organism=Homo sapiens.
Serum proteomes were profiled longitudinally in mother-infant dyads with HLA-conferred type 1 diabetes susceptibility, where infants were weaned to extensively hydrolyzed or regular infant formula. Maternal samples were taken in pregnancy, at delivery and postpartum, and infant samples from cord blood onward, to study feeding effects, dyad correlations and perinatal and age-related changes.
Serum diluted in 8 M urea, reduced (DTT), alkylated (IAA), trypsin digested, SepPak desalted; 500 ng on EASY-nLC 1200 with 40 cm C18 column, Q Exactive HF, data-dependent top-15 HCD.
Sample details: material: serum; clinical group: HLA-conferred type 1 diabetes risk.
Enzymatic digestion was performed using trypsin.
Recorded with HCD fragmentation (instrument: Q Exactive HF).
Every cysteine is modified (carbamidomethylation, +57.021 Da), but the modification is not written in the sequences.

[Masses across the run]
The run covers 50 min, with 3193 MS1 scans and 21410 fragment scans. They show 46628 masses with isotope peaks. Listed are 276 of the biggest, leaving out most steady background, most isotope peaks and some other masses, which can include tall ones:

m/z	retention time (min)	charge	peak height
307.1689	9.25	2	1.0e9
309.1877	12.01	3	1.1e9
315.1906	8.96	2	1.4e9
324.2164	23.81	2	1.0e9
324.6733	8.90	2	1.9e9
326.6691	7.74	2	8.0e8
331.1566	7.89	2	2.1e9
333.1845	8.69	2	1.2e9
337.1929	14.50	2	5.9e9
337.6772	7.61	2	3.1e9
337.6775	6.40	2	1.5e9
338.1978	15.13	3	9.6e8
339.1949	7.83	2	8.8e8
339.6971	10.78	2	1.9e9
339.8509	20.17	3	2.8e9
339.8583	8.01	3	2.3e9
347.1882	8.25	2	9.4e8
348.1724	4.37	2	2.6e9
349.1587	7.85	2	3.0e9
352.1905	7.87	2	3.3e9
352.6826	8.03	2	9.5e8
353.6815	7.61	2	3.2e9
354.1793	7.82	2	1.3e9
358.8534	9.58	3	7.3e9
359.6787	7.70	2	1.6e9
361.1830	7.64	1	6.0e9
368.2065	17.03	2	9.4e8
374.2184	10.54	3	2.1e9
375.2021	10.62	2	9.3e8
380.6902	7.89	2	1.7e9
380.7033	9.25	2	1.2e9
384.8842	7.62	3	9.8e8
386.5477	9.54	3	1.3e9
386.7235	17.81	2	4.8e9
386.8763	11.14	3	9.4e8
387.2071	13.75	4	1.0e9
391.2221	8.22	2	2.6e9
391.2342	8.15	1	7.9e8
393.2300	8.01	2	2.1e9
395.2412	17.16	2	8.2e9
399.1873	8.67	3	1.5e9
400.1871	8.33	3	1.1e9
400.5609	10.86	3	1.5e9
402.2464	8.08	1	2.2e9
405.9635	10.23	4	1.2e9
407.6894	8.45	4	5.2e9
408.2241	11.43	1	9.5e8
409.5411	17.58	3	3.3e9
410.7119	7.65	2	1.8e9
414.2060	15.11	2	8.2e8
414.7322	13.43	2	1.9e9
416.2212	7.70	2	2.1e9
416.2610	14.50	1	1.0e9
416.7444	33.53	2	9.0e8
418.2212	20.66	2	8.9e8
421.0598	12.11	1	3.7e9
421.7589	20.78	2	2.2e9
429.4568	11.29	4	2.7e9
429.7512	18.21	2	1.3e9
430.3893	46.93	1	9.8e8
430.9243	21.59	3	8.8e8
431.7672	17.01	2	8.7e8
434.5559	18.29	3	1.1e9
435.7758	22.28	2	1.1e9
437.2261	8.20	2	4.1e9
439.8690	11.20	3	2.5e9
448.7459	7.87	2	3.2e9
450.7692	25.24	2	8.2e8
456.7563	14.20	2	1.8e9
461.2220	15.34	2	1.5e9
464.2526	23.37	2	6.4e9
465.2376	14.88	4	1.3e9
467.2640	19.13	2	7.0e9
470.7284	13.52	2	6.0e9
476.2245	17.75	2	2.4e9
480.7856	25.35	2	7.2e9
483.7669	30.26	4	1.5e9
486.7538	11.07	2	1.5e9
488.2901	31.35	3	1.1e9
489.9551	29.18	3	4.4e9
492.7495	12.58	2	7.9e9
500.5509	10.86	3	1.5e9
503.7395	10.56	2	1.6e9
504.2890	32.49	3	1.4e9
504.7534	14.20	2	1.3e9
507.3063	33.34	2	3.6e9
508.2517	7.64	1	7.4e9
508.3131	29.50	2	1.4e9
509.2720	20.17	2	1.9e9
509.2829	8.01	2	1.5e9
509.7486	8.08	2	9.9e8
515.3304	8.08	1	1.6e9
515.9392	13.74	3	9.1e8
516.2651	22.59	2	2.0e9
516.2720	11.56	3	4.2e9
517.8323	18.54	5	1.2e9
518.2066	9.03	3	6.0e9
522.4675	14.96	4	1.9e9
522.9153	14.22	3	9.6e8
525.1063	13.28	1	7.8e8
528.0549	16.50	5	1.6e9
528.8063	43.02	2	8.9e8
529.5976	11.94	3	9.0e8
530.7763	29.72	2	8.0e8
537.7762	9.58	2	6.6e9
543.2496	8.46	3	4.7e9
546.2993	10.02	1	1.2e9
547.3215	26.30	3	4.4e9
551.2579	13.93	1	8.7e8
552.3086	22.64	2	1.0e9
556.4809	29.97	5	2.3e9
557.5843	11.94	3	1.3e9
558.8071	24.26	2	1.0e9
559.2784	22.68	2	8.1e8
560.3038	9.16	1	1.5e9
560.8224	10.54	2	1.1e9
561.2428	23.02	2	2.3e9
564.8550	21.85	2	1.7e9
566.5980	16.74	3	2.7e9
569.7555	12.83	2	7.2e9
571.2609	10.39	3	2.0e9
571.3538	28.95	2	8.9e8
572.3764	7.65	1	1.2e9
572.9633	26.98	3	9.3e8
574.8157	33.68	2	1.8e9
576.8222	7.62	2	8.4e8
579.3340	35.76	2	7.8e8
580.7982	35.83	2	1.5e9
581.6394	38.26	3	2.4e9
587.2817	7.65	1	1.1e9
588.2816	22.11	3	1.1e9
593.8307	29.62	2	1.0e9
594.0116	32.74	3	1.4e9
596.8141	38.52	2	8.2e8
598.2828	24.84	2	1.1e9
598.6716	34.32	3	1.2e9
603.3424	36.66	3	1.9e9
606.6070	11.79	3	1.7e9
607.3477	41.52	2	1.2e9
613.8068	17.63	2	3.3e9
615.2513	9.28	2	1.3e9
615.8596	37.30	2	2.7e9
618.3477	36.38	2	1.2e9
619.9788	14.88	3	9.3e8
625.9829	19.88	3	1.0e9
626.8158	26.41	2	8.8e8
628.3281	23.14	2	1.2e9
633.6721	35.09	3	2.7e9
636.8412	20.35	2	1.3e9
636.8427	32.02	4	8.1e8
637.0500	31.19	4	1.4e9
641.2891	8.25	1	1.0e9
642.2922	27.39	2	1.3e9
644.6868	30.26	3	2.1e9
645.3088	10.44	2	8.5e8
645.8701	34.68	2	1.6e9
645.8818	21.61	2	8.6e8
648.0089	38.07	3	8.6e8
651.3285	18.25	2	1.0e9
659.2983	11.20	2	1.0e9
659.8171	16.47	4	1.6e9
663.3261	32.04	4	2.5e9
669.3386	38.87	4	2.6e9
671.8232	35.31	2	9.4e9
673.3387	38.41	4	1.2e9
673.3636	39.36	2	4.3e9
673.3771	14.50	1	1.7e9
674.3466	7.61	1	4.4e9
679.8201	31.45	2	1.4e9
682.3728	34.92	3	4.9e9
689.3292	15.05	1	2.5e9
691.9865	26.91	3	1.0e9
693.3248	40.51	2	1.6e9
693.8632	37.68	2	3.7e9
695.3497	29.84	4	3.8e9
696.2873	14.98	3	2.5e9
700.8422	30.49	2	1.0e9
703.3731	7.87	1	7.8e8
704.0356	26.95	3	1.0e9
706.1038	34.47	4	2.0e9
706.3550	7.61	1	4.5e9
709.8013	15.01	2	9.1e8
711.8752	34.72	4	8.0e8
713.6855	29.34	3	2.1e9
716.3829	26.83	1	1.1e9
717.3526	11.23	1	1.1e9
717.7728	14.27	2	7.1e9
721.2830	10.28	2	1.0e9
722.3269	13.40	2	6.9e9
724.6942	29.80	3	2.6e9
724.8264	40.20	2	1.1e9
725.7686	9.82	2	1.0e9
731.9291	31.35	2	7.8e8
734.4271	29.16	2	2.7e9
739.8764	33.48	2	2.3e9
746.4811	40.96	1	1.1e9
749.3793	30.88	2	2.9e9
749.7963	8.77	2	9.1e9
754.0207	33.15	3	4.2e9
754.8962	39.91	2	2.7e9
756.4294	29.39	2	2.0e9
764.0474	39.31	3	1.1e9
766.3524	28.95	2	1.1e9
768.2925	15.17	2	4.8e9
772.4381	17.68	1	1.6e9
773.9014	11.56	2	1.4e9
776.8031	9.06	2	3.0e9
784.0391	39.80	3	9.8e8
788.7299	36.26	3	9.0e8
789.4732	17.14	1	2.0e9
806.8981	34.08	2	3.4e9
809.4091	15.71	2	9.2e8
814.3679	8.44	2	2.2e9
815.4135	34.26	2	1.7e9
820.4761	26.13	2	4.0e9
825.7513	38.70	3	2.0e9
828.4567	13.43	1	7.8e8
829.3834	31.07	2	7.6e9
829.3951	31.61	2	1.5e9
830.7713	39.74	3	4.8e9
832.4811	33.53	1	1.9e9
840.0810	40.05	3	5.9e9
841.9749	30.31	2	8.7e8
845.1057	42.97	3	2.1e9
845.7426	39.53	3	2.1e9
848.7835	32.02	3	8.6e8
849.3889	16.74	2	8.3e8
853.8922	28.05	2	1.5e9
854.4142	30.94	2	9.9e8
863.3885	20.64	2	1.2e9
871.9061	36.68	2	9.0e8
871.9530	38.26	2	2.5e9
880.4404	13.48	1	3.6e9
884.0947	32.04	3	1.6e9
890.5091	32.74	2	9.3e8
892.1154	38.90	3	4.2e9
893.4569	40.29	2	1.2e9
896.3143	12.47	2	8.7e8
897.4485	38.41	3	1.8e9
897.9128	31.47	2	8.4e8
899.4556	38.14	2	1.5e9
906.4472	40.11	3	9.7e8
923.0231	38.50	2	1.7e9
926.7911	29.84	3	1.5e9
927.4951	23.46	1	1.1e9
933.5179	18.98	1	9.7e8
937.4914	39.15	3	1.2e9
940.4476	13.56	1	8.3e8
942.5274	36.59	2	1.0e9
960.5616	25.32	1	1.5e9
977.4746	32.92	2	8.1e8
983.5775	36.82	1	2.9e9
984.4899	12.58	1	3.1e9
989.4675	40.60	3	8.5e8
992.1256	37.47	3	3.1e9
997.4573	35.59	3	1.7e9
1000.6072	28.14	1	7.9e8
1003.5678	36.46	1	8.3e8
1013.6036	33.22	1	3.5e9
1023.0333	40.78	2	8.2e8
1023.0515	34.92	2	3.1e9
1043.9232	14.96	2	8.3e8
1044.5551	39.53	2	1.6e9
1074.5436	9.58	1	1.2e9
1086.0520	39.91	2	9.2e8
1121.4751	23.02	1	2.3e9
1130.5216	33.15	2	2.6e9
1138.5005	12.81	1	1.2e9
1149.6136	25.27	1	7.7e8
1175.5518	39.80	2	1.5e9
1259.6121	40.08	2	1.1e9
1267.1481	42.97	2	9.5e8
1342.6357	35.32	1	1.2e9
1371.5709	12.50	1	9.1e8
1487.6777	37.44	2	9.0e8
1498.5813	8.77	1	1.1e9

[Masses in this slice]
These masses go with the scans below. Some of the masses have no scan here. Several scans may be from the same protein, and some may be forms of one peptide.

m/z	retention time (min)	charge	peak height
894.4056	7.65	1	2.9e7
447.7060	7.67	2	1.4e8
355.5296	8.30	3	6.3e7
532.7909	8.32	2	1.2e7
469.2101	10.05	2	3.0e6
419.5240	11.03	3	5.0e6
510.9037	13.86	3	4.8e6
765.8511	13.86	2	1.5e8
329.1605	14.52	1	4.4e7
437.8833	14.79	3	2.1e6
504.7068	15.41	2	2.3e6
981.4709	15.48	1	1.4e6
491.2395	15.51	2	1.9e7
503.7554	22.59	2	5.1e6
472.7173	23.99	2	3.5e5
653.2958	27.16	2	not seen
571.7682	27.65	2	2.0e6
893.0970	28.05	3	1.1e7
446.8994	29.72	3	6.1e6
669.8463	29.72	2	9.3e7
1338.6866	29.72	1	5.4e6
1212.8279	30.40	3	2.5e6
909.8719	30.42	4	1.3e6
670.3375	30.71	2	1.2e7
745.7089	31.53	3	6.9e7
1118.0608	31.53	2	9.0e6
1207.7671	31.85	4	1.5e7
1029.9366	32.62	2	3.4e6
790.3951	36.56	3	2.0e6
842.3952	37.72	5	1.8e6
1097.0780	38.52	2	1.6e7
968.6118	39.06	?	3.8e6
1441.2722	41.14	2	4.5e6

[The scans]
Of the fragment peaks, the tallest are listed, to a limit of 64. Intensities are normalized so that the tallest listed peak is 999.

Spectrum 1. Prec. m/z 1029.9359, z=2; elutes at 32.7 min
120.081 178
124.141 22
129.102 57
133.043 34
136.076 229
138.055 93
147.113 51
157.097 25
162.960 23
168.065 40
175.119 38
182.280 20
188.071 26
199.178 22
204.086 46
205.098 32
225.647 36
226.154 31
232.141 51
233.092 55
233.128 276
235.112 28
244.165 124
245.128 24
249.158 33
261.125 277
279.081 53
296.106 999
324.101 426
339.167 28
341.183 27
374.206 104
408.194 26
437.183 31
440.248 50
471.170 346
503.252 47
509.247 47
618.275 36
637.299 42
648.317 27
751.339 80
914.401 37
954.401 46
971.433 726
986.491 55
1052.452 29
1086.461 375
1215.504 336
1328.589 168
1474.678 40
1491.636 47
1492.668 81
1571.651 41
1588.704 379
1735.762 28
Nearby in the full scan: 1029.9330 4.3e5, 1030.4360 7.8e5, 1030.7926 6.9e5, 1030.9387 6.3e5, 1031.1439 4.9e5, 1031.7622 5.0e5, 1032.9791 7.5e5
Fragment ions:
175.119,y_1
232.141,y_2
509.247,y_4
971.433,y_8
1086.461,y_9
1215.504,y_10
1328.589,y_11
1588.704,y_13
1735.762,y_14
324.101,b_2
471.170,b_3
954.401,y_8-NH3
133.043,a_1
296.106,a_2
233.128,internal-PY-CO
245.128,internal-FP
261.125,internal-PY
374.206,internal-PYL
408.194,internal-YFP
503.252,internal-PYLE
618.275,internal-PYLEN(deam)
120.081,imm(F)
136.076,imm(Y)
Shortlist: {"CYFPYLEN(deam)GYNQNYGR": "secure"}
Protein: Complement factor H (CFH, P08603) (or a close relative)

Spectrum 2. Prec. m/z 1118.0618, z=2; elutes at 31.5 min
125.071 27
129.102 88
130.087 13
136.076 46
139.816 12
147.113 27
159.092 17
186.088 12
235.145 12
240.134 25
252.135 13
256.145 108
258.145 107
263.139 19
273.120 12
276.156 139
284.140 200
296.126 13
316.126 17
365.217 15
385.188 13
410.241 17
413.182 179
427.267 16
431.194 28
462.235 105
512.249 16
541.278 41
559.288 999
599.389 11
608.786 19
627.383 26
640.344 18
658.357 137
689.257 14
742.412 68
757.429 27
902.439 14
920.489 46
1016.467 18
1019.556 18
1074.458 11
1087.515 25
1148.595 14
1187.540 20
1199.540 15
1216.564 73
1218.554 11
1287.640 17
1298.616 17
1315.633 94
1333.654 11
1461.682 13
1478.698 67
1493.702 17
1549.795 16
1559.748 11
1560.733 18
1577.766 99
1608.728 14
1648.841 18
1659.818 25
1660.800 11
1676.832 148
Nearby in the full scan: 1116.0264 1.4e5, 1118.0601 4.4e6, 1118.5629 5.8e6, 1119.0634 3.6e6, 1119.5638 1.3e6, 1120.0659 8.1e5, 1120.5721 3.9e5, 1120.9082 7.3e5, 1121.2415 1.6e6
Fragment ions:
147.113,y_1
276.156,y_2
462.235,y_3
559.288,y_4
658.357,y_5
757.429,y_6
920.489,y_7
1019.556,y_8
1148.595,y_9
1493.702,y_12
1608.728,y_13
427.267,b_4
627.383,b_6
742.412,b_7
902.439,b_8
1087.515,b_10
1216.564,b_11
608.786,b_11²⁺
1315.633,b_12
1478.698,b_13
1577.766,b_14
1676.832,b_15
129.102,y_1-H2O
130.087,y_1-NH3
258.145,y_2-H2O
541.278,y_4-H2O
640.344,y_5-H2O
410.241,b_4-NH3
1199.540,b_11-NH3
1298.616,b_12-NH3
1461.682,b_13-NH3
1559.748,b_14-H2O
1560.733,b_14-NH3
1659.818,b_15-NH3
599.389,a_6
1287.640,a_12
1648.841,a_15
186.088,internal-GQ
235.145,internal-VY-CO
256.145,internal-PW-CO
263.139,internal-VY
273.120,internal-GQS
284.140,internal-PW
413.182,internal-PWE
512.249,internal-VPWE
136.076,imm(Y)
159.092,imm(W)
Shortlist: {"KLGQSLDCNAEVYVVPWEK": "secure"}
Protein: Kininogen-1 (KNG1, P01042)

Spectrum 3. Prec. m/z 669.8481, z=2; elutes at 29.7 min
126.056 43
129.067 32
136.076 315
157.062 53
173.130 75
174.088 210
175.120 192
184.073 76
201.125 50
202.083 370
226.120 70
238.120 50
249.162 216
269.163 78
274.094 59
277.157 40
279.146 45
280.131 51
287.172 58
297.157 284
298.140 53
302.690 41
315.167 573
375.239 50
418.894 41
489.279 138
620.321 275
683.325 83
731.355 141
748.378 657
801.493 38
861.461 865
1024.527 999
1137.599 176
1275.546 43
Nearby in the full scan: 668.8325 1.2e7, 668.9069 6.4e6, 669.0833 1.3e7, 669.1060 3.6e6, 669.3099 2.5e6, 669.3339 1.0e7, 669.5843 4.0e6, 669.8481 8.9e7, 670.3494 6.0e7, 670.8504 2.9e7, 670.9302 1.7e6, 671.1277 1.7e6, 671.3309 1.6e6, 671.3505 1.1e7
Fragment ions:
175.120,y_1
375.239,y_3
489.279,y_4
620.321,y_5
748.378,y_6
861.461,y_7
1024.527,y_8
202.083,b_2
315.167,b_3
731.355,y_6-NH3
184.073,b_2-H2O
297.157,b_3-H2O
298.140,b_3-NH3
174.088,a_2
287.172,a_3
173.130,internal-SL-CO
201.125,internal-SL
249.162,internal-LY-CO
277.157,internal-LY
136.076,imm(Y)
Shortlist: {"NSLYLQMNSLR": "secure"}
Protein: Immunoglobulin heavy variable 3-7 (IGHV3-7, P01780) (or a close relative)

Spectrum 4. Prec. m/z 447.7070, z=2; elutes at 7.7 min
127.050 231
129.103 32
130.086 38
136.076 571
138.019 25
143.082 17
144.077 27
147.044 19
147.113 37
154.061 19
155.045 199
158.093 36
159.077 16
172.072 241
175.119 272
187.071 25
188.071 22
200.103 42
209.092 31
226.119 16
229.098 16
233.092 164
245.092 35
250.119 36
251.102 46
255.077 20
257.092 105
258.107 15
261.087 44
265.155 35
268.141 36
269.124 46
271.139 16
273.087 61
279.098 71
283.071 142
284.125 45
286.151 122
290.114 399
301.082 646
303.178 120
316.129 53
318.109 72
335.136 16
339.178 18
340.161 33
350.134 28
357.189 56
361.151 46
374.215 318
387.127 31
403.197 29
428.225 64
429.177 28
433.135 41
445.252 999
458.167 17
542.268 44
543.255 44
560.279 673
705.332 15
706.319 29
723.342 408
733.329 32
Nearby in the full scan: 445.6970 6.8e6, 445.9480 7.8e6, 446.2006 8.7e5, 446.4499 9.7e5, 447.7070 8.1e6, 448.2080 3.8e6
Fragment ions:
175.119,y_1
303.178,y_2
374.215,y_3
445.252,y_4
560.279,y_5
723.342,y_6
172.072,b_2
335.136,b_3
158.093,y_1-NH3
286.151,y_2-NH3
357.189,y_3-NH3
428.225,y_4-NH3
542.268,y_5-H2O
543.255,y_5-NH3
705.332,y_6-H2O
706.319,y_6-NH3
154.061,b_2-H2O
155.045,b_2-NH3
318.109,b_3-NH3
433.135,b_4-NH3
144.077,a_2
143.082,internal-AA
159.077,internal-DA-CO
187.071,internal-DA
200.103,internal-AQ
251.102,internal-YD-CO
258.107,internal-DAA
271.139,internal-AAQ
279.098,internal-YD
350.134,internal-YDA
136.076,imm(Y)
Shortlist: {"GNYDAAQR": "secure"}
Protein: Serum amyloid A-4 protein (SAA4, P35542)

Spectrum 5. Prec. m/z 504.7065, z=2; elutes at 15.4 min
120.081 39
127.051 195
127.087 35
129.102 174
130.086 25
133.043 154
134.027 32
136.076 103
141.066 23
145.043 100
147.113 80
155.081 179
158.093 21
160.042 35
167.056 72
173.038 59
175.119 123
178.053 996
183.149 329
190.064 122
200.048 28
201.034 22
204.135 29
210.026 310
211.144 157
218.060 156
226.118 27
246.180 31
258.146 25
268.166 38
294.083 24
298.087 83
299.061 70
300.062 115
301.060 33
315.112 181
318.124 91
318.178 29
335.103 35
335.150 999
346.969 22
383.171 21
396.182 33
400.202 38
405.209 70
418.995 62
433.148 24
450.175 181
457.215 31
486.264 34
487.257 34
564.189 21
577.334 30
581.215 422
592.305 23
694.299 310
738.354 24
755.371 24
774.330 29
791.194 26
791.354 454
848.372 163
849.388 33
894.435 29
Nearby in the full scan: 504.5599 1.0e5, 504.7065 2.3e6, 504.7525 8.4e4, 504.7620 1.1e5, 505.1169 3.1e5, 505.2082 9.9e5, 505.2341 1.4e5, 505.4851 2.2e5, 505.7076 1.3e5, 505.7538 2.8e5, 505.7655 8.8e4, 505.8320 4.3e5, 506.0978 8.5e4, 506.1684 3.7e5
Fragment ions:
175.119,y_1
335.150,y_2
450.175,y_3
581.215,y_4
694.299,y_5
791.354,y_6
396.182,y_6²⁺
848.372,y_7
218.060,b_2
315.112,b_3
158.093,y_1-NH3
318.124,y_2-NH3
433.148,y_3-NH3
564.189,y_4-NH3
774.330,y_6-NH3
200.048,b_2-H2O
133.043,a_1
190.064,a_2
127.087,internal-GP-CO
155.081,internal-GP
183.149,internal-PL-CO
211.144,internal-PL
268.166,internal-GPL
Shortlist: {"CGPLMDCR": "secure"}
Protein: Hepatocyte growth factor-like protein (MST1, P26927)

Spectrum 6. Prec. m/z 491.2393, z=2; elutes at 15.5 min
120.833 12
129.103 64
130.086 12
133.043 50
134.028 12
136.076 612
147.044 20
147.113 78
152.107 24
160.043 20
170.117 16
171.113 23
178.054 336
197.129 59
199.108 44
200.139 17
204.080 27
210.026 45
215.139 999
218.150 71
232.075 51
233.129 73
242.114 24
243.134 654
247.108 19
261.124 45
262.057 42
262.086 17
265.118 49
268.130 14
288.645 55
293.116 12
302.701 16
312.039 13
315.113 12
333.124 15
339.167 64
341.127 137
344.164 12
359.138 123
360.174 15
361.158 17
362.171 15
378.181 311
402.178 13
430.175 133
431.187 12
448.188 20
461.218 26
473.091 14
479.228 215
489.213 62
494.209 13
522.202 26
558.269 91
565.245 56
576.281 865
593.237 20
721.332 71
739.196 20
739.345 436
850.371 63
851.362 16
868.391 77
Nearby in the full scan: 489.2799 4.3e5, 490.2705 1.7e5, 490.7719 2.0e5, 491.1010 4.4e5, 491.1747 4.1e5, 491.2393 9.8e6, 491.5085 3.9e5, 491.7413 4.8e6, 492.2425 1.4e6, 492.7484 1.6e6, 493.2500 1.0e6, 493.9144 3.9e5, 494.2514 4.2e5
Fragment ions:
147.113,y_1
218.150,y_2
378.181,y_3
479.228,y_4
576.281,y_5
288.645,y_5²⁺
739.345,y_6
868.391,y_7
243.134,b_2
129.103,y_1-H2O
130.086,y_1-NH3
200.139,y_2-H2O
361.158,y_3-NH3
461.218,y_4-H2O
558.269,y_5-H2O
721.332,y_6-H2O
850.371,y_7-H2O
851.362,y_7-NH3
215.139,a_2
171.113,internal-PT-CO
199.108,internal-PT
204.080,internal-CA-CO
232.075,internal-CA
233.129,internal-YP-CO
261.124,internal-YP
262.086,internal-TC
265.118,internal-EY-CO
293.116,internal-EY
315.113,internal-TCA-H2O
333.124,internal-TCA
341.127,internal-PTC-H2O
359.138,internal-PTC
362.171,internal-YPT
430.175,internal-PTCA
522.202,internal-YPTC
133.043,imm(C(cam))
136.076,imm(Y)
Shortlist: {"LEYPTCAK": "secure"}
Protein: Complement factor H (CFH, P08603) (or a close relative)

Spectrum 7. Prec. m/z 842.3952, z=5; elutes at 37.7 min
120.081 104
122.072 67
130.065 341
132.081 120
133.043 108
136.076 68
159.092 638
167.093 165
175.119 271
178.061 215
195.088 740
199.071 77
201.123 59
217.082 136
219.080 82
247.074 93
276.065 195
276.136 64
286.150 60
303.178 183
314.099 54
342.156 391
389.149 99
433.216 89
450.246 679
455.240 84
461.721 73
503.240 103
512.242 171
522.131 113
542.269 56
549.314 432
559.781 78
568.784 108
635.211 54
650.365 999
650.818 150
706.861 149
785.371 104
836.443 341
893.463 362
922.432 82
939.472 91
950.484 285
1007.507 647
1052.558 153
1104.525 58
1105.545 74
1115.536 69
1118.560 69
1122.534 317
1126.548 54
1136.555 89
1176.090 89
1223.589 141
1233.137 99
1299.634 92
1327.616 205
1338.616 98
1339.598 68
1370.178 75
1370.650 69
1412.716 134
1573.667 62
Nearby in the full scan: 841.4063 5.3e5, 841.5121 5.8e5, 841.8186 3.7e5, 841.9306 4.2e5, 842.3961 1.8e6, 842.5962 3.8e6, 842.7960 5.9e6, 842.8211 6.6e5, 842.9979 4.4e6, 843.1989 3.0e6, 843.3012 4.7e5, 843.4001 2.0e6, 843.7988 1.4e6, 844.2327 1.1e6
Fragment ions:
175.119,y_1
303.178,y_2
450.246,y_3
549.314,y_4
650.365,y_5
836.443,y_6
893.463,y_7
950.484,y_8
1007.507,y_9
1122.534,y_10
1223.589,y_11
1338.616,y_12
195.088,b_2
342.156,b_3
455.240,b_4
542.269,b_5
785.371,b_7
922.432,b_8
461.721,b_8²⁺
512.242,b_9²⁺
1136.555,b_10
568.784,b_10²⁺
1299.634,b_11
1412.716,b_12
706.861,b_12²⁺
1126.548,b_19²⁺
1176.090,b_20²⁺
1370.178,b_23²⁺
286.150,y_2-NH3
433.216,y_3-NH3
1104.525,y_10-H2O
503.240,b_9-H2O²⁺
1118.560,b_10-H2O
559.781,b_10-H2O²⁺
167.093,a_2
199.071,internal-DT-H2O
201.123,internal-LS
217.082,internal-DT
219.080,internal-DM-CO
247.074,internal-DM
276.065,internal-DC
276.136,internal-FQ
389.149,internal-LCD
522.131,internal-CDMD
120.081,imm(F)
133.043,imm(C(cam))
136.076,imm(Y)
159.092,imm(W)
Shortlist: {"GHFLSGWHTIYLPDCRPLTVLCDMDTDGGGWTVFQR": "secure"}
Protein: Ficolin-2 (FCN2, Q15485)

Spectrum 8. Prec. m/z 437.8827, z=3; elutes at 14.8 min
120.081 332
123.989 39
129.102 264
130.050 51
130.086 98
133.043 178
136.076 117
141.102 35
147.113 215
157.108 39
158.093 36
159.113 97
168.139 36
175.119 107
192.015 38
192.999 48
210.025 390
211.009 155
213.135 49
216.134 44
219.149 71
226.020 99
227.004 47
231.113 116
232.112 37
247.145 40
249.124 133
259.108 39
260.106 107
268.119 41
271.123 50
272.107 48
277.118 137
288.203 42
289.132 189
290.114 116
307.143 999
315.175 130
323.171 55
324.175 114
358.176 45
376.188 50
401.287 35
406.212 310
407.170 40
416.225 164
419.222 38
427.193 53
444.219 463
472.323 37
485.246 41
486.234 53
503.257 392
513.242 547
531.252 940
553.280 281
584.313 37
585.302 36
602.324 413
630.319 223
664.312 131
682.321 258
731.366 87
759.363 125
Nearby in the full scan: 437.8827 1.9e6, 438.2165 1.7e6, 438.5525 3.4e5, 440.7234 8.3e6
Fragment ions:
147.113,y_1
307.143,y_2
406.212,y_3
553.280,y_4
682.321,y_5
315.175,b_3
158.093,b_3²⁺
444.219,b_4
531.252,b_5
630.319,b_6
759.363,b_7
503.257,b_9²⁺
129.102,y_1-H2O
130.086,y_1-NH3
289.132,y_2-H2O
290.114,y_2-NH3
664.312,y_5-H2O
427.193,b_4-NH3
513.242,b_5-H2O
416.225,a_4
602.324,a_6
731.366,a_7
219.149,internal-FV-CO
232.112,internal-VC-CO
247.145,internal-FV
249.124,internal-EF-CO
259.108,internal-EF-H2O
260.106,internal-VC
277.118,internal-EF
358.176,internal-VEF-H2O
376.188,internal-VEF
120.081,imm(F)
133.043,imm(C(cam))
Shortlist: {"RTGESVEFVCK": "secure"}
Protein: Complement factor H (CFH, P08603)

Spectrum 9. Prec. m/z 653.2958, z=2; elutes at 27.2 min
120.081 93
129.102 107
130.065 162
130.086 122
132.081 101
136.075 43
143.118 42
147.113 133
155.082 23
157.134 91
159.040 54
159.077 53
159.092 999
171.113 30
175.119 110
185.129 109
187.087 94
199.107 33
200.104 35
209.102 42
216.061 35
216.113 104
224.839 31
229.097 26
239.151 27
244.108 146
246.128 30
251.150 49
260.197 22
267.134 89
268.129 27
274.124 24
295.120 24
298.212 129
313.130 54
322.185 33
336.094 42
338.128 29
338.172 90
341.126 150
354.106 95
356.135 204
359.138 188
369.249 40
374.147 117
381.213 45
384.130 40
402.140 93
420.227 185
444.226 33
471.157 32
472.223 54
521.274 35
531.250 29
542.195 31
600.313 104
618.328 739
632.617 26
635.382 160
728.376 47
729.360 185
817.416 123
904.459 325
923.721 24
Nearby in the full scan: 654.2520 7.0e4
Fragment ions:
147.113,y_1
260.197,y_2
420.227,y_3
521.274,y_4
618.328,y_5
817.416,y_7
904.459,y_8
159.040,b_1
216.061,b_2
402.140,b_3
129.102,y_1-H2O
130.086,y_1-NH3
600.313,y_5-H2O
728.376,y_6-H2O
729.360,y_6-NH3
384.130,b_3-H2O
471.157,b_4-H2O
542.195,b_5-H2O
374.147,a_3
159.077,internal-SA
171.113,internal-PT-CO
199.107,internal-PT
200.104,internal-AQ
216.113,internal-GW-CO
244.108,internal-GW
246.128,internal-CI-CO
274.124,internal-CI
341.126,internal-PTC-H2O
359.138,internal-PTC
472.223,internal-PTCI
159.092,imm(W)
Shortlist: {"(carb)-DGWSAQPTCIK": "probable"}
Protein: Complement factor H (CFH, P08603)

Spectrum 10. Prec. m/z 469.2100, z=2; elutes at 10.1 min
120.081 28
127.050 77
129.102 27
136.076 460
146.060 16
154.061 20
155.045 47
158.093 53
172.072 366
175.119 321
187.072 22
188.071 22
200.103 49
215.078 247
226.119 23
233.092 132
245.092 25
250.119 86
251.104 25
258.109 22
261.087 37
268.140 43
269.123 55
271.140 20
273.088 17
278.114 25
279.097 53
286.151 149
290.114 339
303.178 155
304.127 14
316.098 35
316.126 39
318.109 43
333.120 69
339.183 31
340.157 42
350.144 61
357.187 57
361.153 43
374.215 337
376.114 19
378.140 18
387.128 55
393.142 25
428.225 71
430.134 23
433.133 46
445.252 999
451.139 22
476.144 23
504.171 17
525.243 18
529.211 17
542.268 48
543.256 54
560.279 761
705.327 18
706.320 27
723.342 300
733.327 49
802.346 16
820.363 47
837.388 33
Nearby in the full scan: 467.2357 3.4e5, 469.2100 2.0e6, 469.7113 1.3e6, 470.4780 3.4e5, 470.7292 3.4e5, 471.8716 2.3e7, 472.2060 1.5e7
Against scan 4, the neutral mass is about 43.01 Da heavier. Recurring here: that scan's y_1, y_2, y_3, y_4, y_5 and y_6. Moved by the same mass: scan 4's b_2 to 215.078, b_3 to 378.140.
Fragment ions:
175.119,y_1
303.178,y_2
374.215,y_3
445.252,y_4
560.279,y_5
723.342,y_6
837.388,y_7
215.078,b_2
378.140,b_3
158.093,y_1-NH3
286.151,y_2-NH3
357.187,y_3-NH3
428.225,y_4-NH3
542.268,y_5-H2O
543.256,y_5-NH3
705.327,y_6-H2O
706.320,y_6-NH3
820.363,y_7-NH3
476.144,b_4-NH3
350.144,a_3
187.072,internal-DA
200.103,internal-AQ
250.119,internal-NY-CO
251.104,internal-YD-CO
258.109,internal-DAA
271.140,internal-AAQ
278.114,internal-NY
279.097,internal-YD
393.142,internal-NYD
136.076,imm(Y)
Shortlist: {"(carb)-GNYDAAQR": "probable"}
Protein: Serum amyloid A-4 protein (SAA4, P35542)

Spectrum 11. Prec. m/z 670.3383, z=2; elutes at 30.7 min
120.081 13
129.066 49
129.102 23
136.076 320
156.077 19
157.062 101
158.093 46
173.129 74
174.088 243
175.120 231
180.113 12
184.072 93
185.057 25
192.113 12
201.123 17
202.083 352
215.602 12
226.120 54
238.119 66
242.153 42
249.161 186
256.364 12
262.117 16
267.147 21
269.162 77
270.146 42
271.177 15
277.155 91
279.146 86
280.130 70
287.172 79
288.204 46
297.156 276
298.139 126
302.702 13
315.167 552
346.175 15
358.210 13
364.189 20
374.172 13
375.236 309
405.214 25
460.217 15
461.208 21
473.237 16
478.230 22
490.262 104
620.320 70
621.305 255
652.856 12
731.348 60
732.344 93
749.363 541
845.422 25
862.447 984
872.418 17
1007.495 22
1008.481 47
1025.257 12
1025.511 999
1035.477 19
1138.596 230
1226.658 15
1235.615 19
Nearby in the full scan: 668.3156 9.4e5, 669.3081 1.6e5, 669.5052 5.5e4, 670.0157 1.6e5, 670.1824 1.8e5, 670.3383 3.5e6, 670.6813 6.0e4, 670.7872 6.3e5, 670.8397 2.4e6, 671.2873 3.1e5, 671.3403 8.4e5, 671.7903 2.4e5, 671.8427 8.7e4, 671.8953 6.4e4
Against scan 3, the neutral mass is about 0.98 Da heavier. The peaks in common include scan 3's b_2, b_3, y_1 and y_3. Moved by the same mass: that scan's y_4 to 490.262, y_5 to 621.305, y_6 to 749.363, y_7 to 862.447, y_8 to 1025.511.
Fragment ions:
175.120,y_1
288.204,y_2
375.236,y_3
490.262,y_4
621.305,y_5
749.363,y_6
862.447,y_7
1025.511,y_8
1138.596,y_9
202.083,b_2
315.167,b_3
478.230,b_4
158.093,y_1-NH3
271.177,y_2-NH3
358.210,y_3-NH3
473.237,y_4-NH3
731.348,y_6-H2O
845.422,y_7-NH3
1007.495,y_8-H2O
1008.481,y_8-NH3
184.072,b_2-H2O
185.057,b_2-NH3
297.156,b_3-H2O
298.139,b_3-NH3
460.217,b_4-H2O
461.208,b_4-NH3
174.088,a_2
287.172,a_3
173.129,internal-SL-CO
201.123,internal-SL
249.161,internal-LY-CO
277.155,internal-LY
346.175,internal-SLY-H2O
364.189,internal-SLY
405.214,internal-YLQ
136.076,imm(Y)
Shortlist: {"NSLYLQMN(deam)SLR": "secure"}
Protein: Immunoglobulin heavy variable 3-7 (IGHV3-7, P01780) (or a close relative)

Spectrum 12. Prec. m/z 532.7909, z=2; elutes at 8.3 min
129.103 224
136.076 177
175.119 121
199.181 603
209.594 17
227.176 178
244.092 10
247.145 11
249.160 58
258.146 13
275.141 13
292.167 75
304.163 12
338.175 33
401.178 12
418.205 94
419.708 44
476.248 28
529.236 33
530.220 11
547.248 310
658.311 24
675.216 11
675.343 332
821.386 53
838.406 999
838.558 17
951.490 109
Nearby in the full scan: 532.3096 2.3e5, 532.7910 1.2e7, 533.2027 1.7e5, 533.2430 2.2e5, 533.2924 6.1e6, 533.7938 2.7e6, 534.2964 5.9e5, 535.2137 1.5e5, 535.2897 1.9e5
Fragment ions:
175.119,y_1
304.163,y_2
418.205,y_3
547.248,y_4
675.343,y_5
338.175,y_5²⁺
838.406,y_6
419.708,y_6²⁺
951.490,y_7
476.248,y_7²⁺
227.176,b_2
401.178,y_3-NH3
529.236,y_4-H2O
530.220,y_4-NH3
658.311,y_5-NH3
821.386,y_6-NH3
199.181,a_2
244.092,internal-EN
258.146,internal-KE
292.167,internal-YK
136.076,imm(Y)
Shortlist: {"IIYKENER": "secure"}
Protein: Complement factor H (CFH, P08603)

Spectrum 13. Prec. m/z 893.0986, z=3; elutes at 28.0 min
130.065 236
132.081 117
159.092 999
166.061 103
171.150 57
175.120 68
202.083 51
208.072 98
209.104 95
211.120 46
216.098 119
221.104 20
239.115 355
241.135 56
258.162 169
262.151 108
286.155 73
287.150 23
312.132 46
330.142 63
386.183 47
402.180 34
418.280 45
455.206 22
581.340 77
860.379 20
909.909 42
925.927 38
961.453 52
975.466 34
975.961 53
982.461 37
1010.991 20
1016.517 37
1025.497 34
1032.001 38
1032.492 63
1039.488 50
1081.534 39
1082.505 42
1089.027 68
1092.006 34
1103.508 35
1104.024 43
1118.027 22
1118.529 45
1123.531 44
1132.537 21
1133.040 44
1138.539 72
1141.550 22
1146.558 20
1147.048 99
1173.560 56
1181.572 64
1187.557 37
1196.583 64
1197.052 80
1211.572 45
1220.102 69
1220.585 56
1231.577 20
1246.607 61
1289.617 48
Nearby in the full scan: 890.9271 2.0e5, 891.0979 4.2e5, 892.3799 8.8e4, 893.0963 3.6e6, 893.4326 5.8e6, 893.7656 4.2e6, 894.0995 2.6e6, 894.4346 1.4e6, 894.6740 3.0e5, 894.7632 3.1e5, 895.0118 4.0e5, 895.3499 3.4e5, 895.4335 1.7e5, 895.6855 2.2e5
Fragment ions: -
Shortlist: no peptide assigned

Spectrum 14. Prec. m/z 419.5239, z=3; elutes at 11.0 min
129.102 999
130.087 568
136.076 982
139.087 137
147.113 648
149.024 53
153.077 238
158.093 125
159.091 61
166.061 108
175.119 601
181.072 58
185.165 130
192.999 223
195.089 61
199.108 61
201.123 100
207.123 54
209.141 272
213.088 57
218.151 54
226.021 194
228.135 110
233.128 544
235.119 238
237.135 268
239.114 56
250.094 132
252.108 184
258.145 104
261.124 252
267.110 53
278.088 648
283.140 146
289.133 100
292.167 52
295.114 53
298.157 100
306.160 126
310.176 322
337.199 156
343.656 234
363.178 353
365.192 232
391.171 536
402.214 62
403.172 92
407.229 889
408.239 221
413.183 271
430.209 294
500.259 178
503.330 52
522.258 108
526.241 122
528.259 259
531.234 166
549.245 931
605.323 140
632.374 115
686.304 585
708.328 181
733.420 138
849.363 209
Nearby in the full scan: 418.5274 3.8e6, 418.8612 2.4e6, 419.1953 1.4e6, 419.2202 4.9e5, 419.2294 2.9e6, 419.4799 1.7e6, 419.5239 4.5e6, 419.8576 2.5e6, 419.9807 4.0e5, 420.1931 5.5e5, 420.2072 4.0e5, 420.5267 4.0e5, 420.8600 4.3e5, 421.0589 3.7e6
Fragment ions:
175.119,y_1
306.160,y_2
549.245,y_4
686.304,y_5
343.656,y_5²⁺
849.363,y_6
181.072,b_1
295.114,b_3
708.328,b_6
158.093,y_1-NH3
289.133,y_2-NH3
403.172,y_3-NH3
531.234,y_4-H2O
153.077,a_1
228.135,internal-GGL
136.076,imm(Y)
Shortlist: {"(carb)-HGGLYHENMR": "favoured"}
Protein: Complement factor H (CFH, P08603), if the peptide is right

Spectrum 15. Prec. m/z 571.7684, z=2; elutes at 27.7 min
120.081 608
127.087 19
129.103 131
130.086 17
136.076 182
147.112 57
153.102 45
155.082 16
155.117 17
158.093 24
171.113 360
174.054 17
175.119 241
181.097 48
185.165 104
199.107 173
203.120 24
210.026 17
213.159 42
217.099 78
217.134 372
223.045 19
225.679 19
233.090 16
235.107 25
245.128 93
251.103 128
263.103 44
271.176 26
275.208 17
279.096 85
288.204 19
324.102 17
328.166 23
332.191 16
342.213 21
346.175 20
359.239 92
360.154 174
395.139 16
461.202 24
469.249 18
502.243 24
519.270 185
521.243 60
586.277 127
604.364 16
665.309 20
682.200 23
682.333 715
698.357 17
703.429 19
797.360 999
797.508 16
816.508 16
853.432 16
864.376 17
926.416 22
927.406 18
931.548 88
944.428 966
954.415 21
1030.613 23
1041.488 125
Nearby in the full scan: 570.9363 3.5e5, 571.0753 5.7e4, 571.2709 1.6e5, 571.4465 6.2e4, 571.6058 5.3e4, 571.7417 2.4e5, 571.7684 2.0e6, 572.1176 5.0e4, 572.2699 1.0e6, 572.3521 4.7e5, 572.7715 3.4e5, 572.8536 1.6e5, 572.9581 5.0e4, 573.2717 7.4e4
Fragment ions:
175.119,y_1
288.204,y_2
359.239,y_3
519.270,y_4
682.333,y_5
797.360,y_6
944.428,y_7
1041.488,y_8
521.243,y_8²⁺
199.107,b_2
346.175,b_3
461.202,b_4
158.093,y_1-NH3
271.176,y_2-NH3
342.213,y_3-NH3
502.243,y_4-NH3
665.309,y_5-NH3
926.416,y_7-H2O
927.406,y_7-NH3
181.097,b_2-H2O
328.166,b_3-H2O
171.113,a_2
217.134,internal-PF-CO
235.107,internal-FD-CO
245.128,internal-PF
251.103,internal-DY-CO
263.103,internal-FD
279.096,internal-DY
324.102,internal-YC
360.154,internal-PFD
395.139,internal-YCA
120.081,imm(F)
136.076,imm(Y)
Shortlist: {"TPFDYCALR": "secure"}
Protein: Hepatocyte growth factor-like protein (MST1, P26927) (or a close relative)

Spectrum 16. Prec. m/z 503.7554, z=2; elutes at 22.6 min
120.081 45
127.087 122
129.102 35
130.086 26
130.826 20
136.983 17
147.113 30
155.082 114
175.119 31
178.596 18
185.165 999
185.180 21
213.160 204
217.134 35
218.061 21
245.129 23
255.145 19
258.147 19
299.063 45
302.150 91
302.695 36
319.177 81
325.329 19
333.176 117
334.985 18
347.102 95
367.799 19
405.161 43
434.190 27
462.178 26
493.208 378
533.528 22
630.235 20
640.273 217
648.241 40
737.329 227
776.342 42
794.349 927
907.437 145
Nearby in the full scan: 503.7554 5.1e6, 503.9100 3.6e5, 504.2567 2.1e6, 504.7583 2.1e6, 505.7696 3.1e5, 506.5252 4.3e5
Fragment ions:
147.113,y_1
333.176,y_3
493.208,y_4
640.273,y_5
737.329,y_6
794.349,y_7
907.437,y_8
213.160,b_2
129.102,y_1-H2O
130.086,y_1-NH3
258.147,y_2-H2O
776.342,y_7-H2O
185.165,a_2
127.087,internal-GP-CO
155.082,internal-GP
217.134,internal-PF-CO
218.061,internal-CG
245.129,internal-PF
302.150,internal-GPF
347.102,internal-CGE
405.161,internal-PFC
462.178,internal-GPFC
120.081,imm(F)
Shortlist: {"VLGPFCGEK": "secure"}
Protein: Mannan-binding lectin serine protease 1 (MASP1, P48740)

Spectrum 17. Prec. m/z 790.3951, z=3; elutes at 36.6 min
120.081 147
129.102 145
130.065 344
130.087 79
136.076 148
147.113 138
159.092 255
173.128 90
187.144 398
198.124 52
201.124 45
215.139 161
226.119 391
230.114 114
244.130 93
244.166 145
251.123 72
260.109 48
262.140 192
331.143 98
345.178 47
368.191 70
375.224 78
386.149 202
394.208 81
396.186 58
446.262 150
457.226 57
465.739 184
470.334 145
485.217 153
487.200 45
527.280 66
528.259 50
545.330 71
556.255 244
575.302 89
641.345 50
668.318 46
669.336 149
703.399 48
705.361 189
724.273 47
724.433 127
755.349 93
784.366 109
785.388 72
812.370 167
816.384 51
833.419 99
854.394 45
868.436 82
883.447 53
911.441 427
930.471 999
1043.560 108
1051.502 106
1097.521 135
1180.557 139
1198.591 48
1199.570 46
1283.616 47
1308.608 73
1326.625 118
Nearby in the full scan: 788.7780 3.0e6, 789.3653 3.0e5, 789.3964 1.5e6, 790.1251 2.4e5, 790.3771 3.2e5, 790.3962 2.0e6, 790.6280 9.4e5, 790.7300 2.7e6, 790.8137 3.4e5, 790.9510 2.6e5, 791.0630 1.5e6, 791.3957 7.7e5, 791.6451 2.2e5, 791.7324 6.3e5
Fragment ions:
147.113,y_1
262.140,y_2
375.224,y_3
446.262,y_4
545.330,y_5
705.361,y_6
833.419,y_7
930.471,y_8
465.739,y_8²⁺
1043.560,y_9
244.130,b_2
345.178,b_3
755.349,b_6
812.370,b_7
911.441,b_8
1097.521,b_9
1326.625,b_11
129.102,y_1-H2O
130.087,y_1-NH3
457.226,y_8-NH3²⁺
226.119,b_2-H2O
487.200,b_4-H2O
1180.557,b_10-H2O
1308.608,b_11-H2O
883.447,a_8
187.144,internal-IT-CO
215.139,internal-IT
230.114,internal-TQ
260.109,internal-CV
331.143,internal-CVA
386.149,internal-PQC
485.217,internal-PQCV
556.255,internal-PQCVA
669.336,internal-PQCVAI
159.092,imm(W)
Shortlist: {"(carb)-SITCIHGVWTQLPQCVAIDK": "probable"}
Protein: Complement factor H (CFH, P08603)

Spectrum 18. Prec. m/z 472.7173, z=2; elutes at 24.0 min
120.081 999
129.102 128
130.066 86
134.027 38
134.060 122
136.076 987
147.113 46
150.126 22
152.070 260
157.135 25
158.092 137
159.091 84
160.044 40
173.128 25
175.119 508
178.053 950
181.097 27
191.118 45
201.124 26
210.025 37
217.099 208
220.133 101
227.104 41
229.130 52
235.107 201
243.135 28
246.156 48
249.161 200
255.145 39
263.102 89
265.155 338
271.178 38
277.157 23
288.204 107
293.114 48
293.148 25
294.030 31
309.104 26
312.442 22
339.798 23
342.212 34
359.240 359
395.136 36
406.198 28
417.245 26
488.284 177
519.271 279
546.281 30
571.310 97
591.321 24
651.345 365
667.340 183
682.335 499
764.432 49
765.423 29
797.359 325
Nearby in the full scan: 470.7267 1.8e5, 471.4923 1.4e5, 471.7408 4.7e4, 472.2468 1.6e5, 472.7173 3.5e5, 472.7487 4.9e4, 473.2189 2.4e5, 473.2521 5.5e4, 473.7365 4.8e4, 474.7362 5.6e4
Against scan 15, this peptide measures about 198.10 Da lighter. The peaks in common include scan 15's y_1, y_2, y_3, y_4, y_5 and y_6. Shifted by that mass: scan 15's b_4 to 263.102 (b_2 here).
Fragment ions:
175.119,y_1
288.204,y_2
359.240,y_3
519.271,y_4
682.335,y_5
797.359,y_6
263.102,b_2
158.092,y_1-NH3
271.178,y_2-NH3
342.212,y_3-NH3
235.107,a_2
395.136,internal-YCA
120.081,imm(F)
136.076,imm(Y)
Shortlist: {"FDYCALR": "secure"}
Protein: Hepatocyte growth factor-like protein (MST1, P26927) (or a close relative)

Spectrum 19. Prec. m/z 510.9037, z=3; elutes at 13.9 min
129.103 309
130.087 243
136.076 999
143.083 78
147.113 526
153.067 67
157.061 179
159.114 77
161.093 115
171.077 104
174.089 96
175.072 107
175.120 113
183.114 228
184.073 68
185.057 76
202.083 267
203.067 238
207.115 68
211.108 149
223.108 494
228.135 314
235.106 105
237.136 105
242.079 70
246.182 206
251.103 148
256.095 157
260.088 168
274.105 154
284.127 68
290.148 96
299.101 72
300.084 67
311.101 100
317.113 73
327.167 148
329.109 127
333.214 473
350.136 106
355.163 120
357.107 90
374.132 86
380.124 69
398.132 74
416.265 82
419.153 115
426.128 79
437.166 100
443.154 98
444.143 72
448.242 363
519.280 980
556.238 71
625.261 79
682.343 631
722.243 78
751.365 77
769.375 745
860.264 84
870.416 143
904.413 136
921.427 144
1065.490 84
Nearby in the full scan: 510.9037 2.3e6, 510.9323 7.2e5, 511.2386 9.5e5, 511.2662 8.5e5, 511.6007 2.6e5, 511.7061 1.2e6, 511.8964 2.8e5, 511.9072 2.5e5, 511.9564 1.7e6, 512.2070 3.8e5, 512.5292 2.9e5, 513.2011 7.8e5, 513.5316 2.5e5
Fragment ions:
147.113,y_1
246.182,y_2
333.214,y_3
448.242,y_4
519.280,y_5
682.343,y_6
769.375,y_7
870.416,y_8
228.135,b_2
129.103,y_1-H2O
130.087,y_1-NH3
751.365,y_7-H2O
211.108,b_2-NH3
556.238,b_6-H2O
157.061,internal-SS-H2O
174.089,internal-NS-CO
175.072,internal-SS
184.073,internal-NS-H2O
185.057,internal-SD-H2O
202.083,internal-NS
203.067,internal-SD
207.115,internal-YA-CO
223.108,internal-SY-CO
235.106,internal-YA
242.079,internal-SDG-H2O
251.103,internal-SY
256.095,internal-ADS-H2O
260.088,internal-SDG
274.105,internal-ADS
299.101,internal-NSD-H2O
317.113,internal-NSD
350.136,internal-YAD
374.132,internal-NSDG
437.166,internal-SYAD
136.076,imm(Y)
Shortlist: {"INSDGSSTSYADSVK": "secure"}
Protein: Immunoglobulin heavy variable 3-74 (IGHV3-74, A0A0B4J1X5)

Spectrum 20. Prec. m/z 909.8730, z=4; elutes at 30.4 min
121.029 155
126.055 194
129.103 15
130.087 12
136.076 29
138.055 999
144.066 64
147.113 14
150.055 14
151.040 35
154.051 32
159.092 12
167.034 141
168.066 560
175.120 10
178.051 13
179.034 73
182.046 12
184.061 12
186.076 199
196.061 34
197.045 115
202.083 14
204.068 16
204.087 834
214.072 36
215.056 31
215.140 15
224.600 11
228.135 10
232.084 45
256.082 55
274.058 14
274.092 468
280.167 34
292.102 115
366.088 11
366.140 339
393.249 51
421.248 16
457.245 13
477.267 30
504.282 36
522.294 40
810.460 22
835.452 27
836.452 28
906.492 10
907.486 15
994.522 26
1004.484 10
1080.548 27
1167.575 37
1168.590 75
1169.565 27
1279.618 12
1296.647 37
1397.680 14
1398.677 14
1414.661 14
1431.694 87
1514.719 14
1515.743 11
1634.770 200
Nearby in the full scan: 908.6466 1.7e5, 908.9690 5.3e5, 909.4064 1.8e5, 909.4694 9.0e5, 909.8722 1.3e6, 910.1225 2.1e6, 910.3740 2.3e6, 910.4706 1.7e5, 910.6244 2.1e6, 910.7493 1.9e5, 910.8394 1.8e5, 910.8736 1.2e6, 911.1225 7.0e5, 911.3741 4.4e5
Fragment ions:
147.113,y_1
457.245,y_3
1004.484,y_8
228.135,b_2
129.103,y_1-H2O
130.087,y_1-NH3
138.055,HexNAc fragment
144.066,HexNAc fragment
168.066,HexNAc-2H2O
186.076,HexNAc-H2O
204.087,HexNAc
274.092,NeuAc-H2O
292.102,NeuAc
366.140,HexHexNAc
1431.694,Y0
1634.770,Y1
136.076,imm(Y)
Shortlist: {"LNAENN(HexNAc4Hex5NeuAc2)ATFYFK": "probable"}
Protein: Kininogen-1 (KNG1, P01042)

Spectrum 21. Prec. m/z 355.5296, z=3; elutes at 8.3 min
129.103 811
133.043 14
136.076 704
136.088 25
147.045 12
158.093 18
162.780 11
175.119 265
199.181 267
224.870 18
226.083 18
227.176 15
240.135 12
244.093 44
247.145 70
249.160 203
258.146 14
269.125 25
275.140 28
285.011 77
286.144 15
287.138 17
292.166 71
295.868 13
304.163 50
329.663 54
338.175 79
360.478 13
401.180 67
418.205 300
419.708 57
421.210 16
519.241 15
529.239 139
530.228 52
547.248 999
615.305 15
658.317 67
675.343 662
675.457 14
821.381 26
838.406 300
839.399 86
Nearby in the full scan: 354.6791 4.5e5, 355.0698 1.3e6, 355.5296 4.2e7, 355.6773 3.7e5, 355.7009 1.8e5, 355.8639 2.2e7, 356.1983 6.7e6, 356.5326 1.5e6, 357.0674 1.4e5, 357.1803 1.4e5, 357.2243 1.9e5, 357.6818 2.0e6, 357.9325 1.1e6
Same neutral mass as scan 12, at another charge and at about the same time. Recurring here: that scan's y_1, y_2, y_3, y_4, y_5, y_5²⁺, y_6 and y_6²⁺.
Fragment ions:
175.119,y_1
304.163,y_2
418.205,y_3
547.248,y_4
675.343,y_5
338.175,y_5²⁺
838.406,y_6
419.708,y_6²⁺
227.176,b_2
158.093,y_1-NH3
287.138,y_2-NH3
401.180,y_3-NH3
529.239,y_4-H2O
658.317,y_5-NH3
329.663,y_5-NH3²⁺
821.381,y_6-NH3
199.181,a_2
226.083,internal-EN-H2O
240.135,internal-KE-H2O
244.093,internal-EN
258.146,internal-KE
292.166,internal-YK
421.210,internal-YKE
136.076,imm(Y)
Shortlist: {"IIYKENER": "secure"}
Protein: Complement factor H (CFH, P08603)

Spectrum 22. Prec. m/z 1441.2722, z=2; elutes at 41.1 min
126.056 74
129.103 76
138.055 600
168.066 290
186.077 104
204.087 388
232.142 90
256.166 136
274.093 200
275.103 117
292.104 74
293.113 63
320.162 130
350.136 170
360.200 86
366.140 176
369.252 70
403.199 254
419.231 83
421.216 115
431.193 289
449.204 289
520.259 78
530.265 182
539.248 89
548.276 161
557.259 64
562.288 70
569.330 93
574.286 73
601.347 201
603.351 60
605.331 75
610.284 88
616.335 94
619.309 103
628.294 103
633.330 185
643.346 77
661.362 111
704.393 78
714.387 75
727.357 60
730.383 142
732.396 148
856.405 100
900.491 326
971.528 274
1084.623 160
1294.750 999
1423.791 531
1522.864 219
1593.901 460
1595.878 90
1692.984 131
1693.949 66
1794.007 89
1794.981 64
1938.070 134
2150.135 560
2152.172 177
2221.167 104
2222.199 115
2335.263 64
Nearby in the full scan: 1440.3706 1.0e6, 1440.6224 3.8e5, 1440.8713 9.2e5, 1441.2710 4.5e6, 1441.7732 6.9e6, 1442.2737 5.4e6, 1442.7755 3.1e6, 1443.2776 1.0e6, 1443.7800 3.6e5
Fragment ions:
232.142,y_2
360.200,y_3
601.347,y_6
730.383,y_7
900.491,y_9
971.528,y_10
1084.623,y_11
1294.750,y_13
1423.791,y_14
1522.864,y_15
1593.901,y_16
1692.984,y_17
1794.007,y_18
1938.070,y_20
2150.135,y_22
2221.167,y_23
293.113,b_2
350.136,b_3
449.204,b_4
548.276,b_5
661.362,b_6
732.396,b_7
2152.172,b_22
275.103,b_2-H2O
431.193,b_4-H2O
530.265,b_5-H2O
643.346,b_6-H2O
714.387,b_7-H2O
256.166,internal-GVV
320.162,internal-YGV
369.252,internal-GVVL
419.231,internal-YGVV
557.259,internal-PDGSTV
Shortlist: {"EYGVVLAPDGSTVAVEPLLAGLEAGLQGR": "secure"}
Protein: N-acetylmuramoyl-L-alanine amidase (PGLYRP2, Q96PD5)

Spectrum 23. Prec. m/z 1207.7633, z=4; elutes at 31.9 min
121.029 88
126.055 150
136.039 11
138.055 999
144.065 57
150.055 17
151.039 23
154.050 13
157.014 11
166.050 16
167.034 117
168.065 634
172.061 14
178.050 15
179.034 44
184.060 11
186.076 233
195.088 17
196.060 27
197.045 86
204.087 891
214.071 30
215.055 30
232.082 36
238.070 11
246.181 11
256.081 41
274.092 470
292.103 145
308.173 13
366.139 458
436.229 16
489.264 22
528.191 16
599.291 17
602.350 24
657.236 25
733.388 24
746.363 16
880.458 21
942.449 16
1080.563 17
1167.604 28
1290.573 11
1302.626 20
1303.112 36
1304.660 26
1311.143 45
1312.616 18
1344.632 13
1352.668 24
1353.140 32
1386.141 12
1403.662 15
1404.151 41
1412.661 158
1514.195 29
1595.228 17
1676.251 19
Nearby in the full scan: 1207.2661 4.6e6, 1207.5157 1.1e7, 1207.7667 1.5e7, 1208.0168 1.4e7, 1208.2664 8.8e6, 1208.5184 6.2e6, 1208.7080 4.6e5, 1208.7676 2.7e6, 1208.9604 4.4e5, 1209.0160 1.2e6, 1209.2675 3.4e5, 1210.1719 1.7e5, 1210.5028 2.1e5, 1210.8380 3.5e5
Fragment ions:
246.181,y_2
489.264,y_4
602.350,y_5
733.388,y_6
880.458,y_7
1080.563,y_9
1167.604,y_10
1304.660,y_11
195.088,b_2
308.173,b_3
436.229,b_4
599.291,b_5
746.363,b_6
138.055,HexNAc fragment
144.065,HexNAc fragment
168.065,HexNAc-2H2O
186.076,HexNAc-H2O
204.087,HexNAc
274.092,NeuAc-H2O
292.103,NeuAc
366.139,HexHexNAc
528.191,Hex2HexNAc
657.236,HexHexNAcNeuAc
1311.143,Y0²⁺
1412.661,Y1²⁺
1514.195,Y2²⁺
1595.228,Y3²⁺
1676.251,Y4²⁺
Shortlist: {"HGIQYFNN(HexNAc4Hex5NeuAc2)NTQHSSLFMLNEVK as its M+2 isotope": "probable"}
Protein: Kininogen-1 (KNG1, P01042)

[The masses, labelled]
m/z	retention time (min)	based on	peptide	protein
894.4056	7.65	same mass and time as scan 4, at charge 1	GNYDAAQR	SAA4
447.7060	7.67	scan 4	GNYDAAQR	SAA4
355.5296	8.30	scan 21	IIYKENER	CFH
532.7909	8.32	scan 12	IIYKENER	CFH
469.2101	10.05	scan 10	(carb)-GNYDAAQR	SAA4
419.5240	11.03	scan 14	(carb)-HGGLYHENMR (uncertain)	CFH, if the peptide is right
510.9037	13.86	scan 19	INSDGSSTSYADSVK	IGHV3-74
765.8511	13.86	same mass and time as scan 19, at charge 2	INSDGSSTSYADSVK	IGHV3-74
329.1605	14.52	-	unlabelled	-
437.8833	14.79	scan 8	RTGESVEFVCK	CFH
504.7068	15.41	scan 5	CGPLMDCR	MST1
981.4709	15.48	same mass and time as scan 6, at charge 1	LEYPTCAK	CFH (or a close relative)
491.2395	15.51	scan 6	LEYPTCAK	CFH (or a close relative)
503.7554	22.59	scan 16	VLGPFCGEK	MASP1
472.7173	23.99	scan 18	FDYCALR	MST1 (or a close relative)
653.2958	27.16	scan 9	(carb)-DGWSAQPTCIK	CFH
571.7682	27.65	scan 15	TPFDYCALR	MST1 (or a close relative)
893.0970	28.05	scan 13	unlabelled	-
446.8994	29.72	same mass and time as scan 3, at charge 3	NSLYLQMNSLR	IGHV3-7 (or a close relative)
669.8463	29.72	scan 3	NSLYLQMNSLR	IGHV3-7 (or a close relative)
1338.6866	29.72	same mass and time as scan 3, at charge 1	NSLYLQMNSLR	IGHV3-7 (or a close relative)
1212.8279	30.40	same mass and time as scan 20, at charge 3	LNAENN(HexNAc4Hex5NeuAc2)ATFYFK	KNG1
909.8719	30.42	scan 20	LNAENN(HexNAc4Hex5NeuAc2)ATFYFK	KNG1
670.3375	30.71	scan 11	NSLYLQMN(deam)SLR	IGHV3-7 (or a close relative)
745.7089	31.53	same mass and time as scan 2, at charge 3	KLGQSLDCNAEVYVVPWEK	KNG1
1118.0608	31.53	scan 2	KLGQSLDCNAEVYVVPWEK	KNG1
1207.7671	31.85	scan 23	HGIQYFNN(HexNAc4Hex5NeuAc2)NTQHSSLFMLNEVK as its M+2 isotope	KNG1
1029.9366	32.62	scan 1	CYFPYLEN(deam)GYNQNYGR	CFH (or a close relative)
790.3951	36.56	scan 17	(carb)-SITCIHGVWTQLPQCVAIDK	CFH
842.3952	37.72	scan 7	GHFLSGWHTIYLPDCRPLTVLCDMDTDGGGWTVFQR	FCN2
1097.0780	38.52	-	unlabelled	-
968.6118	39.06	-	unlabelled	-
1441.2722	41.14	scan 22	EYGVVLAPDGSTVAVEPLLAGLEAGLQGR	PGLYRP2

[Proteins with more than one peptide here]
- Scans 1, 6, 8, 9, 12, 17 and 21: 6 peptides of Complement factor H (CFH, P08603). These scans cover residues 225-232, 389-404, 497-507, 730-749, 1192-1202 and 1223-1230 of its 1231 residues. 2 of the peptides could also come from a close relative. Scan 14 may belong here too.
- Scans 2, 20 and 23: 3 peptides of Kininogen-1 (KNG1, P01042). These scans cover residues 162-183, 289-300 and 344-362 of its 644 residues.
- Scans 5, 15 and 18: 3 peptides of Hepatocyte growth factor-like protein (MST1, P26927). These scans cover residues 60-67 and 438-446 of its 711 residues. 2 of the peptides could also come from a close relative.